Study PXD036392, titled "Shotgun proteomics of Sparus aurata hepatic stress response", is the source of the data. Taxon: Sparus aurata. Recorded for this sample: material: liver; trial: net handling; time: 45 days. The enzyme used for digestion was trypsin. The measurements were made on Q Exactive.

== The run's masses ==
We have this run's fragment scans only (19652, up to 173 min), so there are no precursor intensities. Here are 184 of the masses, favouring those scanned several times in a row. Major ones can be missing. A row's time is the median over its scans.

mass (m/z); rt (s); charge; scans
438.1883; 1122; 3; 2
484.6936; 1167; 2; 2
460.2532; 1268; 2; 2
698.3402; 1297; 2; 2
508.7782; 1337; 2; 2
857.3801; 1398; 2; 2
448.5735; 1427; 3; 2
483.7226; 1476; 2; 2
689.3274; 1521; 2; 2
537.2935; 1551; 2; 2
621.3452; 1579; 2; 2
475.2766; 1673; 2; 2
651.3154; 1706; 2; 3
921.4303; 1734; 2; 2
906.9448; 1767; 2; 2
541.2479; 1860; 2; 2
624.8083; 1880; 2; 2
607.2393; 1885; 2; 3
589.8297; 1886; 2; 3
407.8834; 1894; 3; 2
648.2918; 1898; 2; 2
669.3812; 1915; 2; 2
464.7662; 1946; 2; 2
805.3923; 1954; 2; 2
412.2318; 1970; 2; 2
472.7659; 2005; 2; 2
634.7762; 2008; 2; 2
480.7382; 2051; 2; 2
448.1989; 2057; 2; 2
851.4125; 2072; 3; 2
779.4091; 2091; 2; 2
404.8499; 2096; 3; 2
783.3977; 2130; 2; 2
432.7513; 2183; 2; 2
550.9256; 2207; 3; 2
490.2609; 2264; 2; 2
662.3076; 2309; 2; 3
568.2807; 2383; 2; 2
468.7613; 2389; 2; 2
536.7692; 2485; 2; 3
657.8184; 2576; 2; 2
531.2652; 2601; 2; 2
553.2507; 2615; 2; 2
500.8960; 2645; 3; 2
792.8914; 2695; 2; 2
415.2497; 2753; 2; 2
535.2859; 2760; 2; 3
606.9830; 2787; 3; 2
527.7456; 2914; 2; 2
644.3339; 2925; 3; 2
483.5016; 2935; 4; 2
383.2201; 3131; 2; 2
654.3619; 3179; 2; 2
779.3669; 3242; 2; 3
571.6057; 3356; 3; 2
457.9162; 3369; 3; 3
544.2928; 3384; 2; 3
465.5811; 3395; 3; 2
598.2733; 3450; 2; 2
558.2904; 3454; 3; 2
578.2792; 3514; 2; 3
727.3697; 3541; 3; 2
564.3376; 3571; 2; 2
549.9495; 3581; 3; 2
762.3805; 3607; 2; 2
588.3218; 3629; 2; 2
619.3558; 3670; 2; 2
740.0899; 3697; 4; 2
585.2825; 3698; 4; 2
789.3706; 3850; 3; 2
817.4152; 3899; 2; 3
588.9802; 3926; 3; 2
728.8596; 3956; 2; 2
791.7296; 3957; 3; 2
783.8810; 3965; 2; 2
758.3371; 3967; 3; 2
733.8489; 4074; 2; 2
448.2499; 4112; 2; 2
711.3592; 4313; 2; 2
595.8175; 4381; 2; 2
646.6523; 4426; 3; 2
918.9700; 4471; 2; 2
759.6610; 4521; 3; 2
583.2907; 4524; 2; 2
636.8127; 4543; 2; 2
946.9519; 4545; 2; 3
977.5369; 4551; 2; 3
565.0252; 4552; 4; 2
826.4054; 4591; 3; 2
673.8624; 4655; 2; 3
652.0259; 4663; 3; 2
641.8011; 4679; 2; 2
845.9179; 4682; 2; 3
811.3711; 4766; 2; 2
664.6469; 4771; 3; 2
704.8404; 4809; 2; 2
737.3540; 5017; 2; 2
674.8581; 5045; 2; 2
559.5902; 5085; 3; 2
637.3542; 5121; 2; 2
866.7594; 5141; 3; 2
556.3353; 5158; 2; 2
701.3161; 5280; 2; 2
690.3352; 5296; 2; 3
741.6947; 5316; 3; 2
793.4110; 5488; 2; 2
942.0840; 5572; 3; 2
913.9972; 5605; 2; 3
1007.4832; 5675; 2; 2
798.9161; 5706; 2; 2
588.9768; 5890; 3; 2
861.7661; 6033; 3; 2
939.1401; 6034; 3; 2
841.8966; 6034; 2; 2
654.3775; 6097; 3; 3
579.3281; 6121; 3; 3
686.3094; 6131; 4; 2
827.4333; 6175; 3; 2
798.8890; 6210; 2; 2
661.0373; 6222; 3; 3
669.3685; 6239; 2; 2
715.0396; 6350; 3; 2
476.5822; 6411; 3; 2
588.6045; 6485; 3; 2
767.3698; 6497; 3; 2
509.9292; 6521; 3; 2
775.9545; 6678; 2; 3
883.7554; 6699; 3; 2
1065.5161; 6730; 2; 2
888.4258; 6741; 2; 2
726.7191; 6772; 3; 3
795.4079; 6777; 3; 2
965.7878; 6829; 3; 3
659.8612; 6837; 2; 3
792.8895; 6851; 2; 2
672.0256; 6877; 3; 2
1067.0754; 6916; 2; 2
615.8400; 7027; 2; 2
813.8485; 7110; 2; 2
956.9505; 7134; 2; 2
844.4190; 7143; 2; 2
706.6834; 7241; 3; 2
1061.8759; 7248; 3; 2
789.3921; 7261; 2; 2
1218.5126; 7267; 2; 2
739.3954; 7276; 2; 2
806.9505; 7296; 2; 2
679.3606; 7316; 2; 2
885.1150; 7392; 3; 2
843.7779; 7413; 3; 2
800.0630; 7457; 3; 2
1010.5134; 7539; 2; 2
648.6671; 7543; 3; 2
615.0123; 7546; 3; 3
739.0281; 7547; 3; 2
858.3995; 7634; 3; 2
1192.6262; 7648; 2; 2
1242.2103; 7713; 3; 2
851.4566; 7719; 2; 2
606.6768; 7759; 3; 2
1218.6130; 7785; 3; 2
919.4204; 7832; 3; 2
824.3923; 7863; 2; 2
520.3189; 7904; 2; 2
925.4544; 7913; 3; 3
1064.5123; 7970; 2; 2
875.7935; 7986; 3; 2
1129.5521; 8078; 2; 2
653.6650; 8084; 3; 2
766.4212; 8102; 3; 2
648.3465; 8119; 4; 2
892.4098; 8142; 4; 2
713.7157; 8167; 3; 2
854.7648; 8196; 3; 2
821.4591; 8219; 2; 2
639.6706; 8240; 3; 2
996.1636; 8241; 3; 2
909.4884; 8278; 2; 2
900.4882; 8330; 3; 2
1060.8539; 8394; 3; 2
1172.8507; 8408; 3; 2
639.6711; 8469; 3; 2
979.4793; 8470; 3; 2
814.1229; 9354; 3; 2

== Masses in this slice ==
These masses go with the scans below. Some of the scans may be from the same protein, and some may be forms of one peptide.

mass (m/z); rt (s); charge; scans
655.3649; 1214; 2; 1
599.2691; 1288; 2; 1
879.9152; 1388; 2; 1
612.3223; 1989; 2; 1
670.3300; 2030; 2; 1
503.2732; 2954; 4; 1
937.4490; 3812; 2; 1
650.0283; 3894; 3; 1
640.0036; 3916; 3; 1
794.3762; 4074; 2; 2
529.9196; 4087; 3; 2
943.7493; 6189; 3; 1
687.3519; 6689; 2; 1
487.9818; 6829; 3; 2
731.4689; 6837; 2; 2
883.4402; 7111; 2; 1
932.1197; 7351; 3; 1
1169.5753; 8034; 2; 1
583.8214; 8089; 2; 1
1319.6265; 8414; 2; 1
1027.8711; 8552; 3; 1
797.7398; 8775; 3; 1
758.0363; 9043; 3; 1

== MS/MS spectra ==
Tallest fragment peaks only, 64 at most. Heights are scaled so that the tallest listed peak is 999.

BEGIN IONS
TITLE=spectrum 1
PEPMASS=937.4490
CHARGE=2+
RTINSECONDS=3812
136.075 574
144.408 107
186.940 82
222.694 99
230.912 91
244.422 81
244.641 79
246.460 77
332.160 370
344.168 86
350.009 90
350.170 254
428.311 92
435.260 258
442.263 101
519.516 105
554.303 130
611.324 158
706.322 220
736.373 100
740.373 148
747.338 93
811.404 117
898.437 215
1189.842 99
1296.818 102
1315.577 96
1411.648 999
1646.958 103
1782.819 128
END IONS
Sequence: VSYIPDETASAEGPPAGGR, probability 0.90
Source protein: Insulin-like growth factor 2 mRNA binding protein 3 (IGF2BP3, A0A671XXG4)
Fragment ions:
y15 1411.648
immonium Y 136.075
b3-H2O 332.160
b3 350.170
y15^2+ 706.322
y10 898.437
y7 611.324
y8 740.373
y6 554.303
y9 811.404

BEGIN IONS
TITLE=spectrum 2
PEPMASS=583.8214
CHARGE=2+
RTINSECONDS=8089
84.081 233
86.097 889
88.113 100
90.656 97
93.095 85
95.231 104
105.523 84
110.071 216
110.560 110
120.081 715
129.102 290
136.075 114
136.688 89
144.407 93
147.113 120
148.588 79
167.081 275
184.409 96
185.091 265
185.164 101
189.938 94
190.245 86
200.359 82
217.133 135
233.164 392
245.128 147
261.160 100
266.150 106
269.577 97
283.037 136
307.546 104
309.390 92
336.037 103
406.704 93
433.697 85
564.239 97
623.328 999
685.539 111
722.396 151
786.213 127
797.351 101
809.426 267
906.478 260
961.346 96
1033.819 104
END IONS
Sequence: LFPSVPFFGR, probability 0.90
Source protein: Cytochrome P450 4V2 (CYP4V2, A0A671YJA4)
Fragment ions:
y5 623.328
immonium L/I 86.097
immonium F 120.081
a2 233.164
internal PS-H2O 167.081
y7 809.426
internal PS 185.091
y8 906.478
y6 722.396
internal FP 245.128
internal FP-CO 217.133
b2 261.160

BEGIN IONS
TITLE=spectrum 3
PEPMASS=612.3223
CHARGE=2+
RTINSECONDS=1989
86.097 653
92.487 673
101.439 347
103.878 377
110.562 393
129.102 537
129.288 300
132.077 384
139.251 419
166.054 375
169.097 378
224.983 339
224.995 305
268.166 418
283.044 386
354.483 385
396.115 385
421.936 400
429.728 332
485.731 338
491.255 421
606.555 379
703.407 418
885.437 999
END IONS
Sequence: APVAPNEEQLR, probability 0.90
Source protein: SH2 domain-containing protein (A0A671VKZ5)
Fragment ions:
y7 885.437
immonium L/I 86.097
b3 268.166
b2 169.097

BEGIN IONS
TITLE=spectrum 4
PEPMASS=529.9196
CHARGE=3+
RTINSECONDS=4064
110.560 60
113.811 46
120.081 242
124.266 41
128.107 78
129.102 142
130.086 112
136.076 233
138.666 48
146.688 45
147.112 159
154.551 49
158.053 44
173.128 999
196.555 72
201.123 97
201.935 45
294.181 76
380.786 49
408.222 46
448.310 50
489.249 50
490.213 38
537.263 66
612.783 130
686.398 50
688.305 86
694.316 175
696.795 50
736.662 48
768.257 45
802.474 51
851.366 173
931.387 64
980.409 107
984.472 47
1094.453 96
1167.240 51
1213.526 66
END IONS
Sequence: SIYGDRFPDENFK, probability 0.99
Source protein: Peptidyl-prolyl cis-trans isomerase (PPIB, A0A671WUB1)
Fragment ions:
a2 173.128
immonium F 120.081
immonium Y 136.076
y11^2+ 694.316
y1 147.112
y1-H2O 129.102
y10^2+ 612.783
y1-NH3 130.086
b2 201.123
y2 294.181
y4 537.263
y3 408.222

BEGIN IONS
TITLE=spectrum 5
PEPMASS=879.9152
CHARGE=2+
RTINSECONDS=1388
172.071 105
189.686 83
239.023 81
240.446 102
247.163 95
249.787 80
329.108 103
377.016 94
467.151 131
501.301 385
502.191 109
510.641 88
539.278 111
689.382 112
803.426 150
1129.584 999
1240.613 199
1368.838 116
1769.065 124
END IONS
Sequence: GNDSQQPTQNSTPSGLK, probability 0.90
Source protein: CLN6 transmembrane ER protein a (cln6a, A0A671V714)
Fragment ions:
y11 1129.584
y5 501.301
y12-NH3 1240.613
y8 803.426
y7 689.382
b5 502.191
b2 172.071

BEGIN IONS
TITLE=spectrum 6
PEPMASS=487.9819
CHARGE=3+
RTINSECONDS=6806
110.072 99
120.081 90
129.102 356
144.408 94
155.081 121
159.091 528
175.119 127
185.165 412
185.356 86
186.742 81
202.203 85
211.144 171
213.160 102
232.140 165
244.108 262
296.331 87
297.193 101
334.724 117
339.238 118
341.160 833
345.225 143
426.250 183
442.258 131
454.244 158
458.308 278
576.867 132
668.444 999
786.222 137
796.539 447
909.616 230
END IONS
Sequence: LVPGWIKPIIIGR, probability 0.99
Source protein: Isocitrate dehydrogenase [NADP] (IDH1, A0A671YFF8)
Fragment ions:
y6 668.444
internal PGW 341.160
immonium W 159.091
y7 796.539
a2 185.165
y4 458.308
internal GW 244.108
y8 909.616
internal PI 211.144
y2 232.140
internal PGWI 454.244
y3 345.225
y10^2+ 576.867
y1 175.119
internal PG 155.081
internal IKP 339.238
y6^2+ 334.724
b2 213.160

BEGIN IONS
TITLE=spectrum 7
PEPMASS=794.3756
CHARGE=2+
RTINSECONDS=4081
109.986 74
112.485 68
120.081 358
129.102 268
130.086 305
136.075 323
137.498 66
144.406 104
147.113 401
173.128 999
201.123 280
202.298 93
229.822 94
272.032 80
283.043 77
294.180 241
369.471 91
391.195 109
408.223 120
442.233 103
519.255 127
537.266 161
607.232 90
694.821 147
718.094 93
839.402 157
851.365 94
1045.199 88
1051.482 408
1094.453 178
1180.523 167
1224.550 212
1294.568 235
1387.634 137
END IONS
The same neutral mass as scan 4, at another charge and at about the same time. Shared peaks include scan 4's b2, y1, y2, y3 and y4.
Sequence: SIYGDRFPDENFK, probability 0.99
Source protein: Peptidyl-prolyl cis-trans isomerase (PPIB, A0A671WUB1)
Fragment ions:
a2 173.128
b9 1051.482
y1 147.113
immonium F 120.081
immonium Y 136.075
y1-NH3 130.086
b2 201.123
y1-H2O 129.102
y2 294.180
b11 1294.568
b10 1180.523
y4 537.266
b7 839.402
y11 1387.634
y4-H2O 519.255
y3 408.223
y3-NH3 391.195

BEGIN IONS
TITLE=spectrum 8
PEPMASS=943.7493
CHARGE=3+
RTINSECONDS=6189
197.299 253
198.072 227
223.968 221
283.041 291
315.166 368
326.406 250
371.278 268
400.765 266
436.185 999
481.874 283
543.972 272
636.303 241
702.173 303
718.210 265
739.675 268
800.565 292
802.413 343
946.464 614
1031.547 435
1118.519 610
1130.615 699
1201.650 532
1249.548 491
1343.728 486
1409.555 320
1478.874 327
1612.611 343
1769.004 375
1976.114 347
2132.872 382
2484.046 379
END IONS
Sequence: ISNLMIC(cam)AGASGASSC(cam)MGDSGGPLVC(cam)EK, probability 0.60
Source protein: chymotrypsin (CTRB2, A0A671VC77), if the peptide is right
Fragment ions:
y3 436.185
y9 946.464
b11 1118.519
y12 1249.548
b3 315.166
y7 802.413
Likely also present: ASQQEAAAVSELQGALASR (2+, m/z 943.98): y10 1031.547, y11 1130.615, y12 1201.650, y14 1343.728

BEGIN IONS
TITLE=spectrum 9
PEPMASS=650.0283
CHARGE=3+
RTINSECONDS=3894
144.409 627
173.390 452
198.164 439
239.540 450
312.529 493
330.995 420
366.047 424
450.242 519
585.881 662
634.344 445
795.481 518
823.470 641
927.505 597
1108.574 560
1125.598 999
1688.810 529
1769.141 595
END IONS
Sequence: NRQPTIIPTPNSNVAIGR, probability 0.60
Source protein: Metalloendopeptidase (LOC115580129, A0A671UL10), if the peptide is right
Fragment ions:
y11 1125.598
b7 823.470
y9 927.505
y11-NH3 1108.574
a7 795.481

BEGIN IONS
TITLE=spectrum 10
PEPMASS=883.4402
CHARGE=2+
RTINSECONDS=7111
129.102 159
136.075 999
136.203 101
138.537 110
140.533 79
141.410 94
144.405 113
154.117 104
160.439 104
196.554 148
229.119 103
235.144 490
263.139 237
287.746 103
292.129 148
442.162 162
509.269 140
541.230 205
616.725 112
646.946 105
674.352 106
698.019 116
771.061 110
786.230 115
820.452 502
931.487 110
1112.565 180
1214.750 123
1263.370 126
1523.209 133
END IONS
Sequence: VYYDIYEPTLSQFK, probability 0.90
Source protein: Protein FAM151A (FAM151A, A0A671XTI7)
Fragment ions:
immonium Y 136.075
y7 820.452
a2 235.144
b2 263.139
b4 541.230
y9 1112.565
internal YYD 442.162
y1-H2O 129.102
y4 509.269
y8-H2O 931.487
internal PTLSQF 674.352
internal DI 229.119

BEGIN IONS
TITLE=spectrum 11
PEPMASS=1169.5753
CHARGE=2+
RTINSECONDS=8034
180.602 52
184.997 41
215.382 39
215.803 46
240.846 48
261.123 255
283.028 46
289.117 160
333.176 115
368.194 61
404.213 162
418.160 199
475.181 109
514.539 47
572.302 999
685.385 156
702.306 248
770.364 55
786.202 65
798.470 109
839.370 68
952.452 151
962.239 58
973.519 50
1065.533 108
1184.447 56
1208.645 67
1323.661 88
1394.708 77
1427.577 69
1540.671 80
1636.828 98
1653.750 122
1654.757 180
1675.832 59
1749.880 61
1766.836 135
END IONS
Sequence: no peptide assigned

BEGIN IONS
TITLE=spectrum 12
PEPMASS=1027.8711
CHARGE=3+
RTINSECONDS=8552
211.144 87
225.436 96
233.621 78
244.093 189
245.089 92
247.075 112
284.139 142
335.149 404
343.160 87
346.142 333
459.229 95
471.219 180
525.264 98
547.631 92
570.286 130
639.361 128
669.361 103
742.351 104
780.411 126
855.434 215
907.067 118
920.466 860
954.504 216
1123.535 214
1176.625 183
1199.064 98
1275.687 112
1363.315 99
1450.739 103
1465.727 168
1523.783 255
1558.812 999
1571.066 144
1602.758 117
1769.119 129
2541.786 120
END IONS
Sequence: GVQDAVVGEGTHFLIPWVQKPIIFDC(cam)R, probability 0.90
Source protein: Prohibitin (PHB1, A0A671W5R5)
Fragment ions:
y12 1558.812
y7 920.466
y2 335.149
b15 1523.783
internal QD 244.093
y9 1176.625
b5 471.219
internal PW 284.139
b6 570.286
internal PWVQK 639.361
y10 1275.687
b7 669.361
internal VQD 343.160
internal IP 211.144

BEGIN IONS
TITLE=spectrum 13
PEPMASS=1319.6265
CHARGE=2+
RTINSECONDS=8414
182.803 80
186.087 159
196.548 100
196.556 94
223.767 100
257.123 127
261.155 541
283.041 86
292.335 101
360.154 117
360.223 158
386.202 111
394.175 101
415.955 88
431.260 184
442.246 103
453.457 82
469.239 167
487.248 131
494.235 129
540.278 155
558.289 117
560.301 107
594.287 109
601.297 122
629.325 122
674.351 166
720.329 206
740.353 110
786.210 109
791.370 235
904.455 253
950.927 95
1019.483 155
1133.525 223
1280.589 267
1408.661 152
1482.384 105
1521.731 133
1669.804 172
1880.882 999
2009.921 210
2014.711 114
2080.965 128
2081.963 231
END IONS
Sequence: TTVNAAAEPDFLQFNDLAC(cam)EAVGGK, probability 0.99
Source protein: Allantoate amidinohydrolase (S4W3N7)
Fragment ions:
y17 1880.882
y3 261.155
y12 1280.589
y9 904.455
y8 791.370
y19 iso1 2081.963
y11 1133.525
y18 2009.921
y7 720.329
y5 431.260
b5-H2O 469.239
internal NA 186.087
y4 360.223
b6-H2O 540.278
y10 1019.483
y13 1408.661
y14 1521.731
b5 487.248
y19 2080.965
internal NAA 257.123
b7 629.325
internal PDFLQ 601.297
internal PDF 360.154
b6 558.289
internal TVNA 386.202
b8-H2O 740.353
y6 560.301

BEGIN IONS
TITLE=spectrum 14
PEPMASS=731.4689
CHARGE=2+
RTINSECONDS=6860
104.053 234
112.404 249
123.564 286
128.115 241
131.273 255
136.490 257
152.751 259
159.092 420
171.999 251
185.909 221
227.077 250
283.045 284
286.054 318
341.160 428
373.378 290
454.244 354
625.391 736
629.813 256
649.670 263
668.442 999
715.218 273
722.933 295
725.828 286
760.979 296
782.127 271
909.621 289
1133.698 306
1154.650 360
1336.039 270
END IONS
Sequence: LVPGWIKPIIIGR, probability 0.90
Source protein: Isocitrate dehydrogenase [NADP] (IDH1, A0A671YFF8)
Fragment ions:
y6 668.442
y11^2+ 625.391
internal PGW 341.160
immonium W 159.092
internal PGWI 454.244
y8 909.621

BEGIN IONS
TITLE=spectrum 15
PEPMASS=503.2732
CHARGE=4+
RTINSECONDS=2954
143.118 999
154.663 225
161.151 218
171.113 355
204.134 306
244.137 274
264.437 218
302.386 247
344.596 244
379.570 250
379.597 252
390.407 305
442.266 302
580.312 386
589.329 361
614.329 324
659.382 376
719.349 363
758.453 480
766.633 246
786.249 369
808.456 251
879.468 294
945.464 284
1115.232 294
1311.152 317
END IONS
Sequence: GLETGSREVVSHVIRQDK, probability 0.60
Source protein: 4-hydroxyphenylpyruvate dioxygenase (hpda, A0A671TRB6), if the peptide is right
Fragment ions:
a2 143.118
y6 758.453
y5 659.382
b2 171.113

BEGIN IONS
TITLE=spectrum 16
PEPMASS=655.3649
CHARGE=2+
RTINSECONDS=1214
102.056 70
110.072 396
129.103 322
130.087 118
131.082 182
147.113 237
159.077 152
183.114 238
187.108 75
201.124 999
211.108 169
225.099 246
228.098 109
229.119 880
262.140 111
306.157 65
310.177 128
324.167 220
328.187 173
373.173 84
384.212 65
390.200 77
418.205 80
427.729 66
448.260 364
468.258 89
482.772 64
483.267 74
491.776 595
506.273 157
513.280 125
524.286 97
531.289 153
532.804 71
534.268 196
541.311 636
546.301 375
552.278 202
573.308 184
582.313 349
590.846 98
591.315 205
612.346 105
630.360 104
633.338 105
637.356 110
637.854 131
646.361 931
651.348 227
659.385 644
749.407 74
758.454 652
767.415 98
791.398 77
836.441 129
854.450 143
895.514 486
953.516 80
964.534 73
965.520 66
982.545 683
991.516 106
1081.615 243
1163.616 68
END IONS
Sequence: EVVSHVIRQDK, probability 0.99
Source protein: 4-hydroxyphenylpyruvate dioxygenase (hpda, A0A671TRB6)
Fragment ions:
a2 201.124
precursor-H2O^2+ 646.361
b2 229.119
y8 982.545
y6 758.454
y5 659.385
y9^2+ 541.311
y8^2+ 491.776
y7 895.514
immonium H 110.072
y4 546.301
y7^2+ 448.260
b10^2+ 582.313
y1-H2O 129.103
internal SH 225.099
y9 1081.615
y1 147.113
b6 651.348
internal VSH 324.167
b5 552.278
b5-H2O 534.268
b10-H2O^2+ 573.308
b3 328.187
b2-H2O 211.108
b3-H2O 310.177
internal IRQD 513.280
y1-NH3 130.087
y2 262.140
b6-H2O 633.338
y10^2+ 590.846
a5 524.286
y3-NH3 373.173
y3 390.200
internal VS 187.108
y8-NH3^2+ 483.267
y8-H2O 964.534
a1 102.056
b10 1163.616
y8-NH3 965.520
internal VSH-H2O 306.157
y8-H2O^2+ 482.772

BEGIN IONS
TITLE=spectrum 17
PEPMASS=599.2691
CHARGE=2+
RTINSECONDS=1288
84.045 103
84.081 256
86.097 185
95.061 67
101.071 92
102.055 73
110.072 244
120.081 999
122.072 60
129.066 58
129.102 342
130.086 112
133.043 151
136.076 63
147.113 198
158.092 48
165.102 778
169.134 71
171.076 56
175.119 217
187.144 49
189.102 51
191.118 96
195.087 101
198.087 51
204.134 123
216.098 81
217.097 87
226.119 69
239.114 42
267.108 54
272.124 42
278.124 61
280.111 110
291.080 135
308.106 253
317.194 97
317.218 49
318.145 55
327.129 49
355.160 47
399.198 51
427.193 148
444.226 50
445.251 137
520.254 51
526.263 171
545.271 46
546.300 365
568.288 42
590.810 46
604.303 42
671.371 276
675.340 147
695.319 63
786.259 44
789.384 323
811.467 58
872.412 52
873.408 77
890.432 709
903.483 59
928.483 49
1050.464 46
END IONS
Sequence: FC(cam)TNETQAAR, probability 0.99
Source protein: Phospholysine phosphohistidine inorganic pyrophosphate phosphatase (LHPP, A0A671YB11)
Fragment ions:
immonium F 120.081
y8 890.432
y5 546.300
y7 789.384
b2 308.106
y1 175.119
immonium C(cam) 133.043
y6 675.340
y4 445.251
a2 280.111
immonium E-H2O 84.045
y3 317.194
immonium Q 101.071
internal TN 216.098
y8-NH3 873.408
immonium E 102.055
internal TN-H2O 198.087
y1-NH3 158.092
y9 1050.464
Likely also present: STTHVPQELGK (2+, m/z 598.82): y1 147.113, y2 204.134, y3 317.218, b4 427.193, b5 526.263, y6 671.371

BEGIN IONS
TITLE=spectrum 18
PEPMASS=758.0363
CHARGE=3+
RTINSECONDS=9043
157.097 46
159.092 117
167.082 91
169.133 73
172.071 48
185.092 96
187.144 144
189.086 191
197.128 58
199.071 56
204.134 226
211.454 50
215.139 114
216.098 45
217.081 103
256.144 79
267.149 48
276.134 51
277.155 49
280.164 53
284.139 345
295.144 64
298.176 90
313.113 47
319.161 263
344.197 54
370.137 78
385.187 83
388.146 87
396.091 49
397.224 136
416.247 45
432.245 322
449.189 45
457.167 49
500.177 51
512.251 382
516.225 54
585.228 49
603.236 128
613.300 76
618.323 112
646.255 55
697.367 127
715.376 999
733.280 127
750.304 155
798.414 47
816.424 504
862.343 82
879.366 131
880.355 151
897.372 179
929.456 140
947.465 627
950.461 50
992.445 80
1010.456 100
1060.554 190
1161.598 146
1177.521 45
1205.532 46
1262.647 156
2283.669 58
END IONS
Sequence: DTNGSQFFITTIMTPWLDGK, probability 0.99
Source protein: Peptidyl-prolyl cis-trans isomerase (PPIB, A0A671WUB1)
Fragment ions:
y6 715.376
y8 947.465
y7 816.424
internal PWLD 512.251
internal PW 284.139
y4 432.245
y3 319.161
y2 204.134
a2 189.086
y9 1060.554
b8 897.372
y11 1262.647
b7 750.304
y10 1161.598
internal IT-CO 187.144
y8-H2O 929.456
internal PWL 397.224
b8-H2O 879.366
b6 603.236
y6-H2O 697.367
b7-NH3 733.280
immonium W 159.092
internal IT 215.139
y5 618.323
b2 217.081
b9 1010.456
b4 388.146
internal TPW 385.187
b9-H2O 992.445
internal PW-CO 256.144
b4-H2O 370.137
internal FF 295.144
internal IT-H2O 197.128
b2-H2O 199.071
internal MTPW 516.225
internal QF 276.134
b5-H2O 457.167
b6-H2O 585.228
internal NG 172.071
internal FF-CO 267.149
y7-H2O 798.414
b3-H2O 313.113
internal TN 216.098

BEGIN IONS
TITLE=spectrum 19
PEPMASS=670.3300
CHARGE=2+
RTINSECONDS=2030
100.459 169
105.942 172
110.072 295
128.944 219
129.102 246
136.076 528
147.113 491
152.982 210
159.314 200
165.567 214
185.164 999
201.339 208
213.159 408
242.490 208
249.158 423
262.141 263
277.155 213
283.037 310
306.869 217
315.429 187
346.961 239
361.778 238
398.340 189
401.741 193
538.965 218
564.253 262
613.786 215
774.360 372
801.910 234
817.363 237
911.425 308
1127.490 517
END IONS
Sequence: IVSEHYTTFDK, probability 0.99
Source protein: Cytochrome P450 1A1 (cyp1a1, O42457)
Fragment ions:
a2 185.164
immonium Y 136.076
y9 1127.490
y1 147.113
b2 213.159
y6 774.360
y7 911.425
immonium H 110.072
y2 262.141
y9^2+ 564.253
y1-H2O 129.102
y10^2+ 613.786

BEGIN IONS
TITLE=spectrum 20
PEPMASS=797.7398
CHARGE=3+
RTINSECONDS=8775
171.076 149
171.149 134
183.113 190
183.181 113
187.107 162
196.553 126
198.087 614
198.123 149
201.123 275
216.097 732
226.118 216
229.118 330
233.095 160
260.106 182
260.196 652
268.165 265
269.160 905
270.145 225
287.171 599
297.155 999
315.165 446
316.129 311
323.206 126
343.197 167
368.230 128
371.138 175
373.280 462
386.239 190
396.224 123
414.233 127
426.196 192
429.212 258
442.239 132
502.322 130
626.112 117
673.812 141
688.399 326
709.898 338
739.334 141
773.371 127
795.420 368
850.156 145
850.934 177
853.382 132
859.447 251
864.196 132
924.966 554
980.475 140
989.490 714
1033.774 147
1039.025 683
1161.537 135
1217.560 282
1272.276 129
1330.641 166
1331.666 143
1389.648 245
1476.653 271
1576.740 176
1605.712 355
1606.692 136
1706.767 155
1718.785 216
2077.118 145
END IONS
Sequence: AGSVVEMQGDEMTRVIWELIK, probability 0.99
Source protein: Isocitrate dehydrogenase [NADP] (IDH1, A0A671YFF8)
Fragment ions:
b4-H2O 297.155
b3 216.097
y16^2+ 989.490
y17^2+ 1039.025
y2 260.196
b3-H2O 198.087
a4 287.171
y15^2+ 924.966
y3 373.280
b4 315.165
y13^2+ 795.420
internal VE 229.118
y5 688.399
internal WE 316.129
internal VE-CO 201.123
internal IWE 429.212
y14^2+ 859.447
a5 386.239
internal MQ 260.106
y14-NH3^2+ 850.934
internal GSVV 343.197
internal SV 187.107
internal MT 233.095
y16-H2O^2+ 980.475
y4 502.322
b5 414.233
b5-H2O 396.224

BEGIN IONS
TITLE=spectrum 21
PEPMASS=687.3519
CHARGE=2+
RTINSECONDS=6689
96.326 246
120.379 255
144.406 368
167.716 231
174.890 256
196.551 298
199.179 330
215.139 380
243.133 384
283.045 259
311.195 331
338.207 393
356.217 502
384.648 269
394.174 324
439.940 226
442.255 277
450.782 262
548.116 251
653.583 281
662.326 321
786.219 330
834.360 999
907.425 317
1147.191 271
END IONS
Sequence: IEDILQMAESPK, probability 0.50
Source protein: Ras protein specific guanine nucleotide releasing factor 2 (RASGRF2, A0A671TRB2), if the peptide is right
Fragment ions:
b2 243.133
a2 215.139
y6 662.326

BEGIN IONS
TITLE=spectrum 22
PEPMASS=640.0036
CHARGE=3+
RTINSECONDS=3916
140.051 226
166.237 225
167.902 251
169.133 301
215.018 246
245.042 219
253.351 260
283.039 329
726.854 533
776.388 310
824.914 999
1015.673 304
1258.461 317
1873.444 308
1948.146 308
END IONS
Sequence: LGVPVC(cam)DVDVGRHPELR, probability 0.60
Source protein: Zgc:152951 (zgc:152951, A0A671XD13), if the peptide is right
Fragment ions:
y14^2+ 824.914
y12^2+ 726.854
y13^2+ 776.388

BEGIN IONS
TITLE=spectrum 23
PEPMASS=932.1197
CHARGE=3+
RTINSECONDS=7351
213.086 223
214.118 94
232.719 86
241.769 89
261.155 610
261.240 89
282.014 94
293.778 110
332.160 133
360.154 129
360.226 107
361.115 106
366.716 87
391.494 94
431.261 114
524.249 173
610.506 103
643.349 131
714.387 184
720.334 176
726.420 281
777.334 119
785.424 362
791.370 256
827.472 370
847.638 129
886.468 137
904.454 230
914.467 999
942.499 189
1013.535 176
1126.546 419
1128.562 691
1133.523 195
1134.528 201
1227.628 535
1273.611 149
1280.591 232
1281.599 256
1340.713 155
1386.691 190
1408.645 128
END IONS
Against scan 13, the neutral mass is about 156.10 Da heavier. Recurring here: scan 13's y4, y5, y7, y8, y9, y11, y12 and y13. Moved by the same mass: that scan's b5 to 643.349 (b6 here), b6 to 714.387 (b7 here), b7 to 785.424 (b8 here).
Sequence: RTTVNAAAEPDFLQFNDLAC(cam)EAVGGK, probability 0.99
Source protein: Allantoate amidinohydrolase (S4W3N7)
Fragment ions:
b9 914.467
y3 261.155
b11 1126.546
b8 785.424
y8 791.370
y12 iso1 1281.599
y12 1280.591
y9 904.454
internal PD 213.086
y11 iso1 1134.528
y11 1133.523
b13 1386.691
b7 714.387
y7 720.334
b12 1273.611
a9 886.468
b6 643.349
internal PDF 360.154
y13 1408.645
y5 431.261
y4 360.226
internal AC(cam)E 361.115
internal VN 214.118

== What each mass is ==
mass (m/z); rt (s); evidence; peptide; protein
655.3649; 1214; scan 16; EVVSHVIRQDK; hpda
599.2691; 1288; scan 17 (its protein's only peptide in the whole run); FC(cam)TNETQAAR; LHPP (rests on one peptide)
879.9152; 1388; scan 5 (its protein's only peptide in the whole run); GNDSQQPTQNSTPSGLK; cln6a (rests on one peptide)
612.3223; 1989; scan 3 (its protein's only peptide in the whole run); APVAPNEEQLR; SH2 domain-containing protein (A0A671VKZ5) (rests on one peptide)
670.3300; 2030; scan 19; IVSEHYTTFDK; cyp1a1
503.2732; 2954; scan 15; GLETGSREVVSHVIRQDK (uncertain); hpda, if the peptide is right
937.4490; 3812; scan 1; VSYIPDETASAEGPPAGGR; IGF2BP3
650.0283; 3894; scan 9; NRQPTIIPTPNSNVAIGR (uncertain); Metalloendopeptidase (A0A671UL10), if the peptide is right
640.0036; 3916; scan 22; LGVPVC(cam)DVDVGRHPELR (uncertain); Zgc:152951 (A0A671XD13), if the peptide is right
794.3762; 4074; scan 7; SIYGDRFPDENFK; PPIB
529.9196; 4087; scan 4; SIYGDRFPDENFK; PPIB
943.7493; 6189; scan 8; ISNLMIC(cam)AGASGASSC(cam)MGDSGGPLVC(cam)EK (uncertain); CTRB2, if the peptide is right
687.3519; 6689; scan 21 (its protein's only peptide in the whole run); IEDILQMAESPK (only a guess); RASGRF2, if the peptide is right (rests on one peptide)
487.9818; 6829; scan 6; LVPGWIKPIIIGR; IDH1
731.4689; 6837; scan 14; LVPGWIKPIIIGR; IDH1
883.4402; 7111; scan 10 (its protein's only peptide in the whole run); VYYDIYEPTLSQFK; FAM151A (rests on one peptide)
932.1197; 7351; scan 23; RTTVNAAAEPDFLQFNDLAC(cam)EAVGGK; Allantoate amidinohydrolase (S4W3N7)
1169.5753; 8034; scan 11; no label; -
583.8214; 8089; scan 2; LFPSVPFFGR; CYP4V2
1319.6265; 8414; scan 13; TTVNAAAEPDFLQFNDLAC(cam)EAVGGK; Allantoate amidinohydrolase (S4W3N7)
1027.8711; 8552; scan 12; GVQDAVVGEGTHFLIPWVQKPIIFDC(cam)R; PHB1
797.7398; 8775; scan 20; AGSVVEMQGDEMTRVIWELIK; IDH1
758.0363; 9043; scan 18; DTNGSQFFITTIMTPWLDGK; PPIB

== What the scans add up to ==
- Scans 4, 7 and 18: 2 peptides of Peptidyl-prolyl cis-trans isomerase (PPIB, A0A671WUB1). These scans cover residues 117-129 and 146-165 of its 216 residues.
- Scans 6, 14 and 20: 2 peptides of Isocitrate dehydrogenase [NADP] (IDH1, A0A671YFF8). These scans cover residues 13-33 and 126-138 of its 420 residues.
- Scans 13 and 23: 2 peptides of Allantoate amidinohydrolase (S4W3N7). These scans cover residues 5-30 of its 399 residues.